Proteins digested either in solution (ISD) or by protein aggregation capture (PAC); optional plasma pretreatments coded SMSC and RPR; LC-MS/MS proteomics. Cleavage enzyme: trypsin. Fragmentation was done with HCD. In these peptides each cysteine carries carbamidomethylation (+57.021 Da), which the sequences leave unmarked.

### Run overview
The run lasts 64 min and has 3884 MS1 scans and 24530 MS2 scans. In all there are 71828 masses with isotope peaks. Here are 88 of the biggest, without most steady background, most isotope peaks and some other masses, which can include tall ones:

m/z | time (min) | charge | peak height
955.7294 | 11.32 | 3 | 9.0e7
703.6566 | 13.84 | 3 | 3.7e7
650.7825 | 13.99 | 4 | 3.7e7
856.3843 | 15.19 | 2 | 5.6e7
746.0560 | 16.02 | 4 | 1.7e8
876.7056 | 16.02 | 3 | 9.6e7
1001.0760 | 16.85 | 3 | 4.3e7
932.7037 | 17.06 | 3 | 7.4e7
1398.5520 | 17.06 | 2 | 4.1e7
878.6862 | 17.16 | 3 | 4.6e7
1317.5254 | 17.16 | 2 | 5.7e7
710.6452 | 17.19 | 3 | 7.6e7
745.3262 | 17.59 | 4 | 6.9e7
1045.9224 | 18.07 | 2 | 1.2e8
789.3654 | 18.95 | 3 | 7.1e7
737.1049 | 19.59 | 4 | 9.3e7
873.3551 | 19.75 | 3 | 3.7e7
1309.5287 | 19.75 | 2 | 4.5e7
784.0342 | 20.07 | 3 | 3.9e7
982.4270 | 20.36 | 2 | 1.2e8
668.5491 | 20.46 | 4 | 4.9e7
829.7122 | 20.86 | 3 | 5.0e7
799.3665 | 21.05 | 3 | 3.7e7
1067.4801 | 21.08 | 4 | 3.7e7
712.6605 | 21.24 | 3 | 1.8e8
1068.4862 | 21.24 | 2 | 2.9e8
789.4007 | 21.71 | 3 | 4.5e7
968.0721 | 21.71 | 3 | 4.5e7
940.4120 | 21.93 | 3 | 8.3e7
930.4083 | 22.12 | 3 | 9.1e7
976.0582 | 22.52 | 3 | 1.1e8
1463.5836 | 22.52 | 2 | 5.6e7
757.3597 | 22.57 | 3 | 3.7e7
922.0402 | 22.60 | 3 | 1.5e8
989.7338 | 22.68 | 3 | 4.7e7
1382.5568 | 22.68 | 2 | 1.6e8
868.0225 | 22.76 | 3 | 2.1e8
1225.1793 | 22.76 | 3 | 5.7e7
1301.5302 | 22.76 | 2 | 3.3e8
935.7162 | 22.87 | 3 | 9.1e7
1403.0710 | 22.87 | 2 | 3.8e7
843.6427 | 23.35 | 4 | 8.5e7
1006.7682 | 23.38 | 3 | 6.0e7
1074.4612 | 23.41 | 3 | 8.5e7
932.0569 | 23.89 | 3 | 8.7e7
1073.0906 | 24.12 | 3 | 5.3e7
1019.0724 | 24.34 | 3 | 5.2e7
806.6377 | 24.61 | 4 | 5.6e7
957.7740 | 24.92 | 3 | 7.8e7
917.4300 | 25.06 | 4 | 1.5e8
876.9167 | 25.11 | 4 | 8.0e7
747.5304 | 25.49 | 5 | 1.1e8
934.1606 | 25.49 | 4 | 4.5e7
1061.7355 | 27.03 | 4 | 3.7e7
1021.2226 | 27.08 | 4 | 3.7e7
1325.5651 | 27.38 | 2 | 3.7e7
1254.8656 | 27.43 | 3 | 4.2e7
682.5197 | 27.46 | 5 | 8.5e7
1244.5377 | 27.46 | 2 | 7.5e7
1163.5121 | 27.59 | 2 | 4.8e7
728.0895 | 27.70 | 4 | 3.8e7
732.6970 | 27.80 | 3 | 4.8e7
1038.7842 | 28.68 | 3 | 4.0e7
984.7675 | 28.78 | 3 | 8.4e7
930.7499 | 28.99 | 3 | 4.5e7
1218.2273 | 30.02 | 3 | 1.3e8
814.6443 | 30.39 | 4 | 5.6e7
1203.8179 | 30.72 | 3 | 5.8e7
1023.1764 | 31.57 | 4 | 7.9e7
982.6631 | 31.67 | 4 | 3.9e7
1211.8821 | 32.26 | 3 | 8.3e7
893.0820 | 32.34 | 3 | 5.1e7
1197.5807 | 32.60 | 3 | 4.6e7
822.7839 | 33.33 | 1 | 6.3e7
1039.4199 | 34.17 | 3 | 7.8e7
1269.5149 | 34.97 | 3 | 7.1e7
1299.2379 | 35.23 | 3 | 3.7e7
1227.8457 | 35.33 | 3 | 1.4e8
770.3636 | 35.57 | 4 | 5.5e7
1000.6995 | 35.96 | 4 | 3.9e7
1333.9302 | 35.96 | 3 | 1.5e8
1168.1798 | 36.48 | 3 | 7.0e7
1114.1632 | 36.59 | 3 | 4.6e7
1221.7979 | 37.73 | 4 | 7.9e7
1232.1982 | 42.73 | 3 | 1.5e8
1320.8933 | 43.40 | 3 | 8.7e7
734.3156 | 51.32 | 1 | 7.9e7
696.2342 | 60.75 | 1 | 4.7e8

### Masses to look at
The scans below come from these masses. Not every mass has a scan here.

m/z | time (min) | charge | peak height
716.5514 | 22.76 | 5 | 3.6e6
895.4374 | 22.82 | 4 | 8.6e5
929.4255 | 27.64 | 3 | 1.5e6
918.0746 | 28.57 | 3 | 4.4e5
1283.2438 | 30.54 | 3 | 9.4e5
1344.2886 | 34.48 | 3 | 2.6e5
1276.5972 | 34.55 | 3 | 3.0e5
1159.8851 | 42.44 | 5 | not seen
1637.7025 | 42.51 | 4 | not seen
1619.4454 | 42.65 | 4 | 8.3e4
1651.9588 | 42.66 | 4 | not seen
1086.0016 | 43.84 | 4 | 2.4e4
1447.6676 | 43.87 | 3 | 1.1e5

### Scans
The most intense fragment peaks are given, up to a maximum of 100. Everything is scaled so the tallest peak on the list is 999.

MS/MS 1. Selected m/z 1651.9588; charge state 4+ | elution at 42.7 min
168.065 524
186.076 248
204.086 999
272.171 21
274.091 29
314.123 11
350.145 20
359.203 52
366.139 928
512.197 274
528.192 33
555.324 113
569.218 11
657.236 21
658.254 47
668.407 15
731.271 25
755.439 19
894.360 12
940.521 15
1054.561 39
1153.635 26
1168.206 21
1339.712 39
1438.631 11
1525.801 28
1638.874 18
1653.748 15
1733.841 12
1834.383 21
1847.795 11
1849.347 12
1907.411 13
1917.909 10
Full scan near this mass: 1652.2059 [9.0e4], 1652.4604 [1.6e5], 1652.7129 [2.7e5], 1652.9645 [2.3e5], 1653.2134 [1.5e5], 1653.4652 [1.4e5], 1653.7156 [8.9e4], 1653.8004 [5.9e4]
Shortlist:
- DAVAFTCEPEVQNTTYLWWVNGQSLPVSPR, glycosylated (about 3139 Da of glycan, composition uncertain), taking the precursor as the M+1 isotope peak, probability 90%
Identified fragments:
m/z 168.07: HexNAc-2H2O
m/z 186.08: HexNAc-H2O
m/z 204.09: HexNAc
m/z 272.17: y2+
m/z 274.09: NeuAc-H2O
m/z 359.20: y3+
m/z 366.14: HexHexNAc
m/z 512.20: HexHexNAcFuc
m/z 528.19: Hex2HexNAc
m/z 555.32: y5+
m/z 657.24: HexHexNAcNeuAc
m/z 668.41: y6+
m/z 755.44: y7+
m/z 894.36: b8+
m/z 940.52: y9+
m/z 1054.56: y10+
m/z 1153.64: y11+
m/z 1339.71: y12+
m/z 1525.80: y13+
m/z 1638.87: y14+
m/z 1834.38: Y1++
m/z 1907.41: Y1+Fuc++

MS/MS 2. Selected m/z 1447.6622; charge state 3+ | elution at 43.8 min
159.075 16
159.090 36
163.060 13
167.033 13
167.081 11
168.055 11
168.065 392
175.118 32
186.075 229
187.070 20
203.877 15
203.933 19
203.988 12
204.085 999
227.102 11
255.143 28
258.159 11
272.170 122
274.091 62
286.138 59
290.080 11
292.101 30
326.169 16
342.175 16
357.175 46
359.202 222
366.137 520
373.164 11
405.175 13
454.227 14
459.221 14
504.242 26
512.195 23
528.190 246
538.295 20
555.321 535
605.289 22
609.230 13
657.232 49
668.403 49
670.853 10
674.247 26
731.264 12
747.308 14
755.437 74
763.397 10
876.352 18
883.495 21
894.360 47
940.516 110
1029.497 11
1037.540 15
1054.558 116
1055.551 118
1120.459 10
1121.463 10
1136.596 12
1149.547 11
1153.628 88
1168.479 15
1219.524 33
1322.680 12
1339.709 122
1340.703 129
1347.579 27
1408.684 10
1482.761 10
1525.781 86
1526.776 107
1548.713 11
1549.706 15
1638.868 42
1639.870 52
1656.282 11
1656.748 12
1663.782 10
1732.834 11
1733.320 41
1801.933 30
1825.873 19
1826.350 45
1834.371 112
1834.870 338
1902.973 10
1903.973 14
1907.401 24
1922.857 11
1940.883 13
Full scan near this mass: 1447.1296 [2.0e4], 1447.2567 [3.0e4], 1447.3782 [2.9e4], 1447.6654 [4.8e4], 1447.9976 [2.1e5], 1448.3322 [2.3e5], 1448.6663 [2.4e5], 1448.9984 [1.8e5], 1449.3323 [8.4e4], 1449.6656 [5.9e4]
Shortlist:
- DAVAFTCEPEVQNTTYLWWVNGQSLPVSPR with an N-glycan of about 876 Da, composition not settled, probability 90%
Identified fragments:
m/z 159.08: a2+
m/z 159.09: Imm-W
m/z 168.07: HexNAc-2H2O
m/z 175.12: y1+
m/z 186.08: HexNAc-H2O
m/z 187.07: b2+
m/z 204.09: HexNAc
m/z 227.10: EP internal
m/z 255.14: y2-NH3+
m/z 272.17: y2+
m/z 286.14: b3+
m/z 290.08: CE internal
m/z 326.17: PEV internal
m/z 342.18: y3-NH3+
m/z 357.18: b4+
m/z 359.20: y3+
m/z 366.14: HexHexNAc
m/z 373.16: WW internal
m/z 454.23: PEVQ internal
m/z 504.24: b5+
m/z 512.20: HexHexNAcFuc
m/z 528.19: Hex2HexNAc
m/z 538.30: y5-NH3+
m/z 555.32: y5+
m/z 605.29: b6+
m/z 668.40: y6+
m/z 747.31: b7-H2O+
m/z 755.44: y7+
m/z 763.40: y13++
m/z 876.35: b8-H2O+
m/z 883.50: y8+
m/z 894.36: b8+
m/z 940.52: y9+
m/z 1037.54: y10-NH3+
m/z 1054.56: y10+
m/z 1120.46: b10+
m/z 1121.46: b10+ isotope
m/z 1136.60: y11-NH3+
m/z 1153.63: y11+
m/z 1219.52: b11+
m/z 1322.68: y12-NH3+
m/z 1339.71: y12+
m/z 1340.70: y12+ isotope
m/z 1347.58: b12+
m/z 1525.78: y13+
m/z 1526.78: y13+ isotope
m/z 1638.87: y14+
m/z 1639.87: y14+ isotope
m/z 1732.83: Y0++
m/z 1801.93: y15+
m/z 1834.37: Y1++
m/z 1834.87: Y1++ isotope
m/z 1902.97: y16+
m/z 1903.97: y16+ isotope
m/z 1907.40: Y1+Fuc++

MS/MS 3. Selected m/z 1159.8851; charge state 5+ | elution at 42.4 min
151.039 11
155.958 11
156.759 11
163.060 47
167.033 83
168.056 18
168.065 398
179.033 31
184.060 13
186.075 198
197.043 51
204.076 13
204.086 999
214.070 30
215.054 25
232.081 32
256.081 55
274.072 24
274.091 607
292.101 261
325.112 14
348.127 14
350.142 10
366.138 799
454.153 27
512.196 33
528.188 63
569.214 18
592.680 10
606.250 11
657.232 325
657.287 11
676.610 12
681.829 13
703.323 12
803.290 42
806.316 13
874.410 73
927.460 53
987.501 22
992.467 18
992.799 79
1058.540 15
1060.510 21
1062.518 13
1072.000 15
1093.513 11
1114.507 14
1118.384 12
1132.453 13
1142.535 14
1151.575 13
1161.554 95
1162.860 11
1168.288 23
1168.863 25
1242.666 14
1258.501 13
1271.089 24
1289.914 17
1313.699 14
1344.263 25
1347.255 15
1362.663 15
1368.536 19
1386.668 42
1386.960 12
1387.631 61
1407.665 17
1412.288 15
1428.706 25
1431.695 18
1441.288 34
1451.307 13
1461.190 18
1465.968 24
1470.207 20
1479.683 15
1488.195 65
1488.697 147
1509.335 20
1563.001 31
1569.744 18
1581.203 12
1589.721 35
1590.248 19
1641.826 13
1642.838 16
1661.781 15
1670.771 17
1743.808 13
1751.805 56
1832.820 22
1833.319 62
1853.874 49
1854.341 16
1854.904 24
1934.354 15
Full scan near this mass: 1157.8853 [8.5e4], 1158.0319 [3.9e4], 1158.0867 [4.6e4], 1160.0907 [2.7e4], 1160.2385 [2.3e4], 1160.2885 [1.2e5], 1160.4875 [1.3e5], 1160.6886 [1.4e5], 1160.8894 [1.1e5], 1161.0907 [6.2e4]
Shortlist:
- NISDGFDGIPDNVDAALALPAHSYSGR plus an N-glycan near 3023 Da; its composition is open, probability 90%
Identified fragments:
m/z 168.07: HexNAc-2H2O
m/z 186.08: HexNAc-H2O
m/z 204.09: HexNAc
m/z 274.09: NeuAc-H2O
m/z 292.10: NeuAc
m/z 366.14: HexHexNAc
m/z 528.19: Hex2HexNAc
m/z 657.23: HexHexNAcNeuAc
m/z 806.32: b8+
m/z 874.41: y8+
m/z 927.46: y18++
m/z 987.50: y9+
m/z 992.47: Y1+++
m/z 1058.54: y10+
m/z 1093.51: b22-H2O++
m/z 1242.67: y12+
m/z 1271.09: b25++
m/z 1313.70: y13+
m/z 1386.67: Y0++
m/z 1428.71: y14+
m/z 1488.20: Y1++
m/z 1488.70: Y1++ isotope
m/z 1589.72: Y2++
m/z 1641.83: y16+
m/z 1642.84: y16+ isotope
m/z 1670.77: Y3++
m/z 1751.81: Y4++
m/z 1832.82: Y5++
m/z 1833.32: Y5++ isotope

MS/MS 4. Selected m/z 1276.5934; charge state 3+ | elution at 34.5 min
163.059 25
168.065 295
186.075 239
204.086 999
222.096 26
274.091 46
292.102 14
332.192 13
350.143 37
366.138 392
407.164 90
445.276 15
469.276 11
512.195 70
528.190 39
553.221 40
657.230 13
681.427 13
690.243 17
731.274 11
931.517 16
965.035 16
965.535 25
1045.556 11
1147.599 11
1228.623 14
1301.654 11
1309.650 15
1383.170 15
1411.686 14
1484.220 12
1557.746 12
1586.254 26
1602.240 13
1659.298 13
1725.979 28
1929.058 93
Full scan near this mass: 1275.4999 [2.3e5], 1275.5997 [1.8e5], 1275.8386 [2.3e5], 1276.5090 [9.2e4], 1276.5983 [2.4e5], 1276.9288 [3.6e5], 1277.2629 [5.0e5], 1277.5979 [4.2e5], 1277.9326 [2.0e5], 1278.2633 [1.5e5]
Shortlist:
- GLNIALVN[+2100.7615]GTTGAVLGQK at M+1, probability 90%
Identified fragments:
m/z 168.07: HexNAc-2H2O
m/z 186.08: HexNAc-H2O
m/z 204.09: HexNAc
m/z 274.09: NeuAc-H2O
m/z 292.10: NeuAc
m/z 332.19: y3+
m/z 366.14: HexHexNAc
m/z 445.28: y4+
m/z 469.28: b5+
m/z 512.20: HexHexNAcFuc
m/z 528.19: Hex2HexNAc
m/z 657.23: HexHexNAcNeuAc
m/z 681.43: b7+
m/z 931.52: y10+
m/z 965.04: Y1++
m/z 965.54: Y1++ isotope
m/z 1045.56: y11+
m/z 1147.60: Y3++
m/z 1228.62: Y4++
m/z 1309.65: Y5++
m/z 1725.98: Y0+
m/z 1929.06: Y1+

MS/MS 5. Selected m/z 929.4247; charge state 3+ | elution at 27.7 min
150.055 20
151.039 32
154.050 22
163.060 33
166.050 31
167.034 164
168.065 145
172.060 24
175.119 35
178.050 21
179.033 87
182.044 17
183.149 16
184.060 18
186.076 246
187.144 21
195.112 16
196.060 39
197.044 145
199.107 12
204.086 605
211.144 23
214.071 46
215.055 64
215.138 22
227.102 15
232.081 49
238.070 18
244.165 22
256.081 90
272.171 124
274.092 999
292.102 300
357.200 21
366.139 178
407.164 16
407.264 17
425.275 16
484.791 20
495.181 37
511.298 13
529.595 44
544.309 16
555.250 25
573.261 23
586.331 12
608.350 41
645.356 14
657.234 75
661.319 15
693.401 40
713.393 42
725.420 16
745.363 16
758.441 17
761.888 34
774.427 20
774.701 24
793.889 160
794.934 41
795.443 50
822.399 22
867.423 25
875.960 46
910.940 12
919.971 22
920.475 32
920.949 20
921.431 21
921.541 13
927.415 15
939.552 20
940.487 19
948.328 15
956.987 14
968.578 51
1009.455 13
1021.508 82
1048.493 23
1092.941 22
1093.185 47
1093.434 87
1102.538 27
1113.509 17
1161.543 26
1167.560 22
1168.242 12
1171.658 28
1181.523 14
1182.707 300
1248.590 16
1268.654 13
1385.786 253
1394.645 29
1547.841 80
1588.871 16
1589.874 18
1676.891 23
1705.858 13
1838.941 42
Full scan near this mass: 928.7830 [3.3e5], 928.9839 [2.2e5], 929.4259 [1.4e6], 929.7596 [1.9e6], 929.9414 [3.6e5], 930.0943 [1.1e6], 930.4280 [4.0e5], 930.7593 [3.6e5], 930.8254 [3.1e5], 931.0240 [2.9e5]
Shortlist:
- TLPILTTQAPK plus O-linked sugar of composition HexNAc2Hex2NeuAc3 (+1603.551 Da), site not determined, probability 90%
Identified fragments:
m/z 168.07: HexNAc-2H2O
m/z 183.15: LP-CO internal
m/z 186.08: HexNAc-H2O
m/z 187.14: a2+
m/z 204.09: HexNAc
m/z 211.14: LP internal
m/z 215.14: b2+
m/z 244.17: y2+
m/z 274.09: NeuAc-H2O
m/z 292.10: NeuAc
m/z 366.14: HexHexNAc
m/z 407.26: b4-H2O+
m/z 425.28: b4+
m/z 484.79: y9++
m/z 544.31: y5+
m/z 645.36: y6+
m/z 657.23: HexHexNAcNeuAc
m/z 693.40: Y1++
m/z 758.44: y7+
m/z 921.54: b9-H2O+
m/z 939.55: b9+
m/z 968.58: y9+
m/z 1182.71: Y0+
m/z 1385.79: Y1+

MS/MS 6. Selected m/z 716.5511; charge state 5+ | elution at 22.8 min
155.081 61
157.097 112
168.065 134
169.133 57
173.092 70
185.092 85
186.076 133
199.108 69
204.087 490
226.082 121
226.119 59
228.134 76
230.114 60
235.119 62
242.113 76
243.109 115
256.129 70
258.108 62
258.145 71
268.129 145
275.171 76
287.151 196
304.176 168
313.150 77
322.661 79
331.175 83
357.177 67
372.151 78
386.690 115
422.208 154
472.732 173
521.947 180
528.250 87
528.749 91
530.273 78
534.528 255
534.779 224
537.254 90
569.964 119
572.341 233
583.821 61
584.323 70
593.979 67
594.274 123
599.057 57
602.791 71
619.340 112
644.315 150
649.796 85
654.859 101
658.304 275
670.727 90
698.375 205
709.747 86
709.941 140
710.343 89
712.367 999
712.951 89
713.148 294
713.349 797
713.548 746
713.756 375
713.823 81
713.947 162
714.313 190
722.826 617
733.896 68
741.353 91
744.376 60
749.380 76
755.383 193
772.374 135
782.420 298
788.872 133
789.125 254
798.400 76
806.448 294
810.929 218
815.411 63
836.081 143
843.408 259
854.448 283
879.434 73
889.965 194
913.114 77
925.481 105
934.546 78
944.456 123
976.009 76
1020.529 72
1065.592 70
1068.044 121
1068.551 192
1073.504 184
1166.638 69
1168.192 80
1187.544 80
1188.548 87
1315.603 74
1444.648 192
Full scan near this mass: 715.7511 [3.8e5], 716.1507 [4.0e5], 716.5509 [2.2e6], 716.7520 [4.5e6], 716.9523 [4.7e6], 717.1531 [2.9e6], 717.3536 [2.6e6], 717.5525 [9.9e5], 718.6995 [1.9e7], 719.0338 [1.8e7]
Shortlist:
- FRPENQATENQEPSTAASGPASAATMKPHPTVQK, probability 99%
Identified fragments:
m/z 155.08: GP internal
m/z 157.10: PS-CO internal
m/z 173.09: AT internal
m/z 185.09: PS internal
m/z 199.11: PT internal
m/z 226.12: GPA internal
m/z 228.13: VQ internal
m/z 230.11: AAS internal
m/z 235.12: PH internal
m/z 242.11: SGP internal
m/z 243.11: NQ internal
m/z 256.13: PAS internal
m/z 258.11: QE internal
m/z 258.15: y2-NH3+
m/z 275.17: y2+
m/z 287.15: b2-NH3+
m/z 304.18: b2+
m/z 313.15: ASGP internal
m/z 322.66: b5++
m/z 357.18: PSTA internal
m/z 372.15: ENQ internal
m/z 386.69: b6++
m/z 422.21: b7++
m/z 472.73: b8++
m/z 521.95: y15+++
m/z 528.25: b9-H2O++
m/z 528.75: b9-H2O++ isotope
m/z 530.27: b4+
m/z 537.25: b9++
m/z 569.96: y17+++
m/z 572.34: y5+
m/z 583.82: y10++
m/z 584.32: y10++ isotope
m/z 594.27: b10++
m/z 619.34: y11++
m/z 644.32: b5+
m/z 649.80: b11-NH3++
m/z 654.86: y12++
m/z 658.30: b11++
m/z 698.38: y13++
m/z 712.37: y22+++
m/z 712.95: precursor-H2O^5
m/z 713.15: precursor-NH3^5
m/z 713.35: precursor-NH3^5 isotope
m/z 713.55: precursor-NH3^5 2nd isotope
m/z 713.82: b12-H2O++
m/z 714.31: b12-NH3++
m/z 722.83: b12++
m/z 733.90: y14++
m/z 744.38: a6+
m/z 755.38: y23+++
m/z 772.37: b6+
m/z 782.42: y15++
m/z 806.45: y7+
m/z 810.93: y16++
m/z 815.41: a7+
m/z 836.08: y25+++
m/z 843.41: b7+
m/z 854.45: y17++
m/z 889.97: y18++
m/z 925.48: y19++
m/z 934.55: y8+
m/z 944.46: b8+
m/z 976.01: y20++
m/z 1065.59: y9+
m/z 1068.04: y22++
m/z 1068.55: y22++ isotope
m/z 1073.50: b9+
m/z 1166.64: y10+
m/z 1187.54: b10+
m/z 1188.55: b10+ isotope
m/z 1315.60: b11+
m/z 1444.65: b12+

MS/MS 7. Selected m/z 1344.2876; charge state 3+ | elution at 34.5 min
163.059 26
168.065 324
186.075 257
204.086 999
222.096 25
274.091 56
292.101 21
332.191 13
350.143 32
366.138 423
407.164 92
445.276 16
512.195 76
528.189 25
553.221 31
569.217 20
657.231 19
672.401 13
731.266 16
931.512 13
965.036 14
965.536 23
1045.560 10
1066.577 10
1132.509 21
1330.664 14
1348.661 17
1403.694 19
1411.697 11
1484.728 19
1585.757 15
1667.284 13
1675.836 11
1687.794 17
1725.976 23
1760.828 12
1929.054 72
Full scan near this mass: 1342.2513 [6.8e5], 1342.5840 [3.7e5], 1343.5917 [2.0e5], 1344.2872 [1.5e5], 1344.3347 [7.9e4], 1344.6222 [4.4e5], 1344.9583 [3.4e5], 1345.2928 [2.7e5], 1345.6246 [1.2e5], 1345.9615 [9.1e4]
Shortlist:
- GLNIALVN[+2303.8409]GTTGAVLGQK at M+1, probability 90%
Identified fragments:
m/z 168.07: HexNAc-2H2O
m/z 186.08: HexNAc-H2O
m/z 204.09: HexNAc
m/z 274.09: NeuAc-H2O
m/z 292.10: NeuAc
m/z 332.19: y3+
m/z 366.14: HexHexNAc
m/z 445.28: y4+
m/z 512.20: HexHexNAcFuc
m/z 528.19: Hex2HexNAc
m/z 657.23: HexHexNAcNeuAc
m/z 672.40: y7+
m/z 931.51: y10+
m/z 965.04: Y1++
m/z 965.54: Y1++ isotope
m/z 1045.56: y11+
m/z 1066.58: Y2++
m/z 1725.98: Y0+
m/z 1929.05: Y1+

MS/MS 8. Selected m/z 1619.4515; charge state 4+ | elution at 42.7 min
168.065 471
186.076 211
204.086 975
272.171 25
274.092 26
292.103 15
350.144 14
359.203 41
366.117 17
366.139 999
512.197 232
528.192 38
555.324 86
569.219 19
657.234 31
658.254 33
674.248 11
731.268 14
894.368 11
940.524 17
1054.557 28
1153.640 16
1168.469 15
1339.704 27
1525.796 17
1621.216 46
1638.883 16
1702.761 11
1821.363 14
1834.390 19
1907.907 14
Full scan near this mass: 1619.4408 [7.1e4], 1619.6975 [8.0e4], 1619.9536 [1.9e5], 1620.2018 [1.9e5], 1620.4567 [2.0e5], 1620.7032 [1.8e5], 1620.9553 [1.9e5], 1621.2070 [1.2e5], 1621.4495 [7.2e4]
Shortlist: unassigned

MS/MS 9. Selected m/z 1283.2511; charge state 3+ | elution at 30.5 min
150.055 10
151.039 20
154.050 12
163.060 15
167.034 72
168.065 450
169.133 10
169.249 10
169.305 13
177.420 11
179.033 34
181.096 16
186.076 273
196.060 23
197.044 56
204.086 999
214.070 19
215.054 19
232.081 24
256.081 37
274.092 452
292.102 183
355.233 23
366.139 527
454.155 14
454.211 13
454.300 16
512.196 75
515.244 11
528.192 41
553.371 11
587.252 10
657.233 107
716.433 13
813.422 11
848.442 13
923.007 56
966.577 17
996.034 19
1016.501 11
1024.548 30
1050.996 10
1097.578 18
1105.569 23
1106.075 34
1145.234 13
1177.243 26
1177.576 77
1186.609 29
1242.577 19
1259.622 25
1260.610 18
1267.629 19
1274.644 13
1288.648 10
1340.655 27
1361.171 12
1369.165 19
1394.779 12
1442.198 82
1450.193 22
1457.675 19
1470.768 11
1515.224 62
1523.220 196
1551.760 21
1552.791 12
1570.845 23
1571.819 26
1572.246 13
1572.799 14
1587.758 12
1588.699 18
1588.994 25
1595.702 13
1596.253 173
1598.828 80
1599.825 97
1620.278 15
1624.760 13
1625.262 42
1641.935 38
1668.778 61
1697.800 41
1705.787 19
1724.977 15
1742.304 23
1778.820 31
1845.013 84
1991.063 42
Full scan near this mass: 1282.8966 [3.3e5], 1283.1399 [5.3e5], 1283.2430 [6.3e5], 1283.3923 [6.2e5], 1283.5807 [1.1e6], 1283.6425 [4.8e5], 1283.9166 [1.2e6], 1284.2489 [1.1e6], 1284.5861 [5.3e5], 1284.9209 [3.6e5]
Shortlist:
- LLQVVYLHSNNITK with an N-glycan of about 2206 Da, composition not settled, probability 90%
Identified fragments:
m/z 168.07: HexNAc-2H2O
m/z 186.08: HexNAc-H2O
m/z 204.09: HexNAc
m/z 274.09: NeuAc-H2O
m/z 292.10: NeuAc
m/z 355.23: b3+
m/z 366.14: HexHexNAc
m/z 454.30: b4+
m/z 512.20: HexHexNAcFuc
m/z 528.19: Hex2HexNAc
m/z 553.37: b5+
m/z 657.23: HexHexNAcNeuAc
m/z 716.43: b6+
m/z 813.42: y7+
m/z 923.01: Y1++
m/z 966.58: b8+
m/z 996.03: Y1+Fuc++
m/z 1024.55: Y2++
m/z 1097.58: Y2+Fuc++
m/z 1105.57: Y3++
m/z 1106.08: Y3++ isotope
m/z 1186.61: Y4++
m/z 1267.63: Y5++
m/z 1394.78: b12+
m/z 1641.94: Y0+
m/z 1845.01: Y1+
m/z 1991.06: Y1+Fuc+

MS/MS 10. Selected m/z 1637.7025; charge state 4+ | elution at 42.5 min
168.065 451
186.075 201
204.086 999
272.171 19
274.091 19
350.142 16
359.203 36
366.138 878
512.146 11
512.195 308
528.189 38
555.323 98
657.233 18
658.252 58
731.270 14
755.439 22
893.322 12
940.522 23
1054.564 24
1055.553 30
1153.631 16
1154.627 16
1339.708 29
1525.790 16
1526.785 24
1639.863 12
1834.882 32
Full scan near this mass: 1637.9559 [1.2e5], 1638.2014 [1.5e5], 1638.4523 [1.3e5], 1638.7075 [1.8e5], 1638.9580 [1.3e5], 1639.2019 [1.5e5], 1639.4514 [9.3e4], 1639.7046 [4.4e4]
Shortlist: not identified

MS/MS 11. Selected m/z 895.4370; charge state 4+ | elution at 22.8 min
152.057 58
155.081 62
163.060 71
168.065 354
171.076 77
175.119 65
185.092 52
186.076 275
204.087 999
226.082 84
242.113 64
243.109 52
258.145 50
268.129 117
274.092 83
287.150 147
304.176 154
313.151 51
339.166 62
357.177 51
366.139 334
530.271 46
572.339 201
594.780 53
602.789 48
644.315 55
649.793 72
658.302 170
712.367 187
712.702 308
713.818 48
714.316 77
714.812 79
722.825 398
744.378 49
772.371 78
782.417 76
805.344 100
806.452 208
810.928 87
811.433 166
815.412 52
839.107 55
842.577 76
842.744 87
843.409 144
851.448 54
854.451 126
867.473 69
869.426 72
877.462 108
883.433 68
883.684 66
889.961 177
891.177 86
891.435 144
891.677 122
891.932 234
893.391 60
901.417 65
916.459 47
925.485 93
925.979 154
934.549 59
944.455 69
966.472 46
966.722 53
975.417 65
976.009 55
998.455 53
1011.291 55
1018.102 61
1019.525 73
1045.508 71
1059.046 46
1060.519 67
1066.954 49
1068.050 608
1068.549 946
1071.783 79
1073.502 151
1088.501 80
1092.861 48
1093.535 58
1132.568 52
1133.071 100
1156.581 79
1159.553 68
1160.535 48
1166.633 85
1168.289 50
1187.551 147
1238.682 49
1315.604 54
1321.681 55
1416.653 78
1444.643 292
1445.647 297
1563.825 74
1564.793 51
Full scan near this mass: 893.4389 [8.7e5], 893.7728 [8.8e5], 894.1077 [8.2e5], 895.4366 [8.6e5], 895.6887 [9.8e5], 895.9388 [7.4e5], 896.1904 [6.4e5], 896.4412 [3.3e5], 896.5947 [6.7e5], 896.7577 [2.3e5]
The same neutral mass as scan 6, in a different charge state and at about the same time. Shared peaks include that scan's y15++, y16++, y17++, y18++, y19++, y20++, y22++ and y22+++.
Shortlist:
- FRPENQATENQEPSTAASGPASAATMKPHPTVQK, probability 99%
Identified fragments:
m/z 242.11: SGP internal
m/z 258.15: y2-NH3+
m/z 287.15: b2-NH3+
m/z 304.18: b2+
m/z 313.15: ASGP internal
m/z 357.18: PSTA internal
m/z 530.27: b4+
m/z 572.34: y5+
m/z 644.32: b5+
m/z 649.79: b11-NH3++
m/z 658.30: b11++
m/z 712.37: y22+++
m/z 712.70: y22+++ isotope
m/z 713.82: b12-H2O++
m/z 714.32: b12-NH3++
m/z 714.81: b12-NH3++ isotope
m/z 722.83: b12++
m/z 744.38: a6+
m/z 772.37: b6+
m/z 782.42: y15++
m/z 806.45: y7+
m/z 810.93: y16++
m/z 811.43: y16++ isotope
m/z 815.41: a7+
m/z 843.41: b7+
m/z 854.45: y17++
m/z 889.96: y18++
m/z 891.18: precursor-NH3++++
m/z 891.44: precursor-NH3++++ isotope
m/z 916.46: a8+
m/z 925.49: y19++
m/z 925.98: y19++ isotope
m/z 934.55: y8+
m/z 944.46: b8+
m/z 976.01: y20++
m/z 1019.53: y21++
m/z 1045.51: a9+
m/z 1059.05: y22-H2O++
m/z 1068.05: y22++
m/z 1068.55: y22++ isotope
m/z 1073.50: b9+
m/z 1132.57: y23++
m/z 1133.07: y23++ isotope
m/z 1159.55: a10+
m/z 1166.63: y10+
m/z 1187.55: b10+
m/z 1315.60: b11+
m/z 1416.65: a12+
m/z 1444.64: b12+
m/z 1445.65: b12+ isotope
m/z 1563.83: y15+

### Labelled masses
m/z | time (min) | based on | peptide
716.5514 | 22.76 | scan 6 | FRPENQATENQEPSTAASGPASAATMKPHPTVQK
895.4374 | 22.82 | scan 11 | FRPENQATENQEPSTAASGPASAATMKPHPTVQK
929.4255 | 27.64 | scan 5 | TLPILTTQAPK plus O-linked sugar of composition HexNAc2Hex2NeuAc3 (+1603.551 Da), site not determined
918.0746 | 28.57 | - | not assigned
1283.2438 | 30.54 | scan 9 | LLQVVYLHSNNITK carrying about 2206 Da of N-glycan of unsettled composition
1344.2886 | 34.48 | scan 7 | GLNIALVN[+2303.8409]GTTGAVLGQK at M+1
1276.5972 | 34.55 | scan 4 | GLNIALVN[+2100.7615]GTTGAVLGQK at M+1
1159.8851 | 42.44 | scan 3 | NISDGFDGIPDNVDAALALPAHSYSGR, glycosylated (about 3023 Da of glycan, composition uncertain)
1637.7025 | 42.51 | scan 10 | not assigned
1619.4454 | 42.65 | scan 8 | not assigned
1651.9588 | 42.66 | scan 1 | DAVAFTCEPEVQNTTYLWWVNGQSLPVSPR with an N-glycan of about 3139 Da, composition not settled, taking the precursor as the M+1 isotope peak
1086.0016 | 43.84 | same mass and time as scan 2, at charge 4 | DAVAFTCEPEVQNTTYLWWVNGQSLPVSPR with an N-glycan of about 876 Da, composition not settled
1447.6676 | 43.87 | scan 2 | DAVAFTCEPEVQNTTYLWWVNGQSLPVSPR plus an N-glycan near 876 Da; its composition is open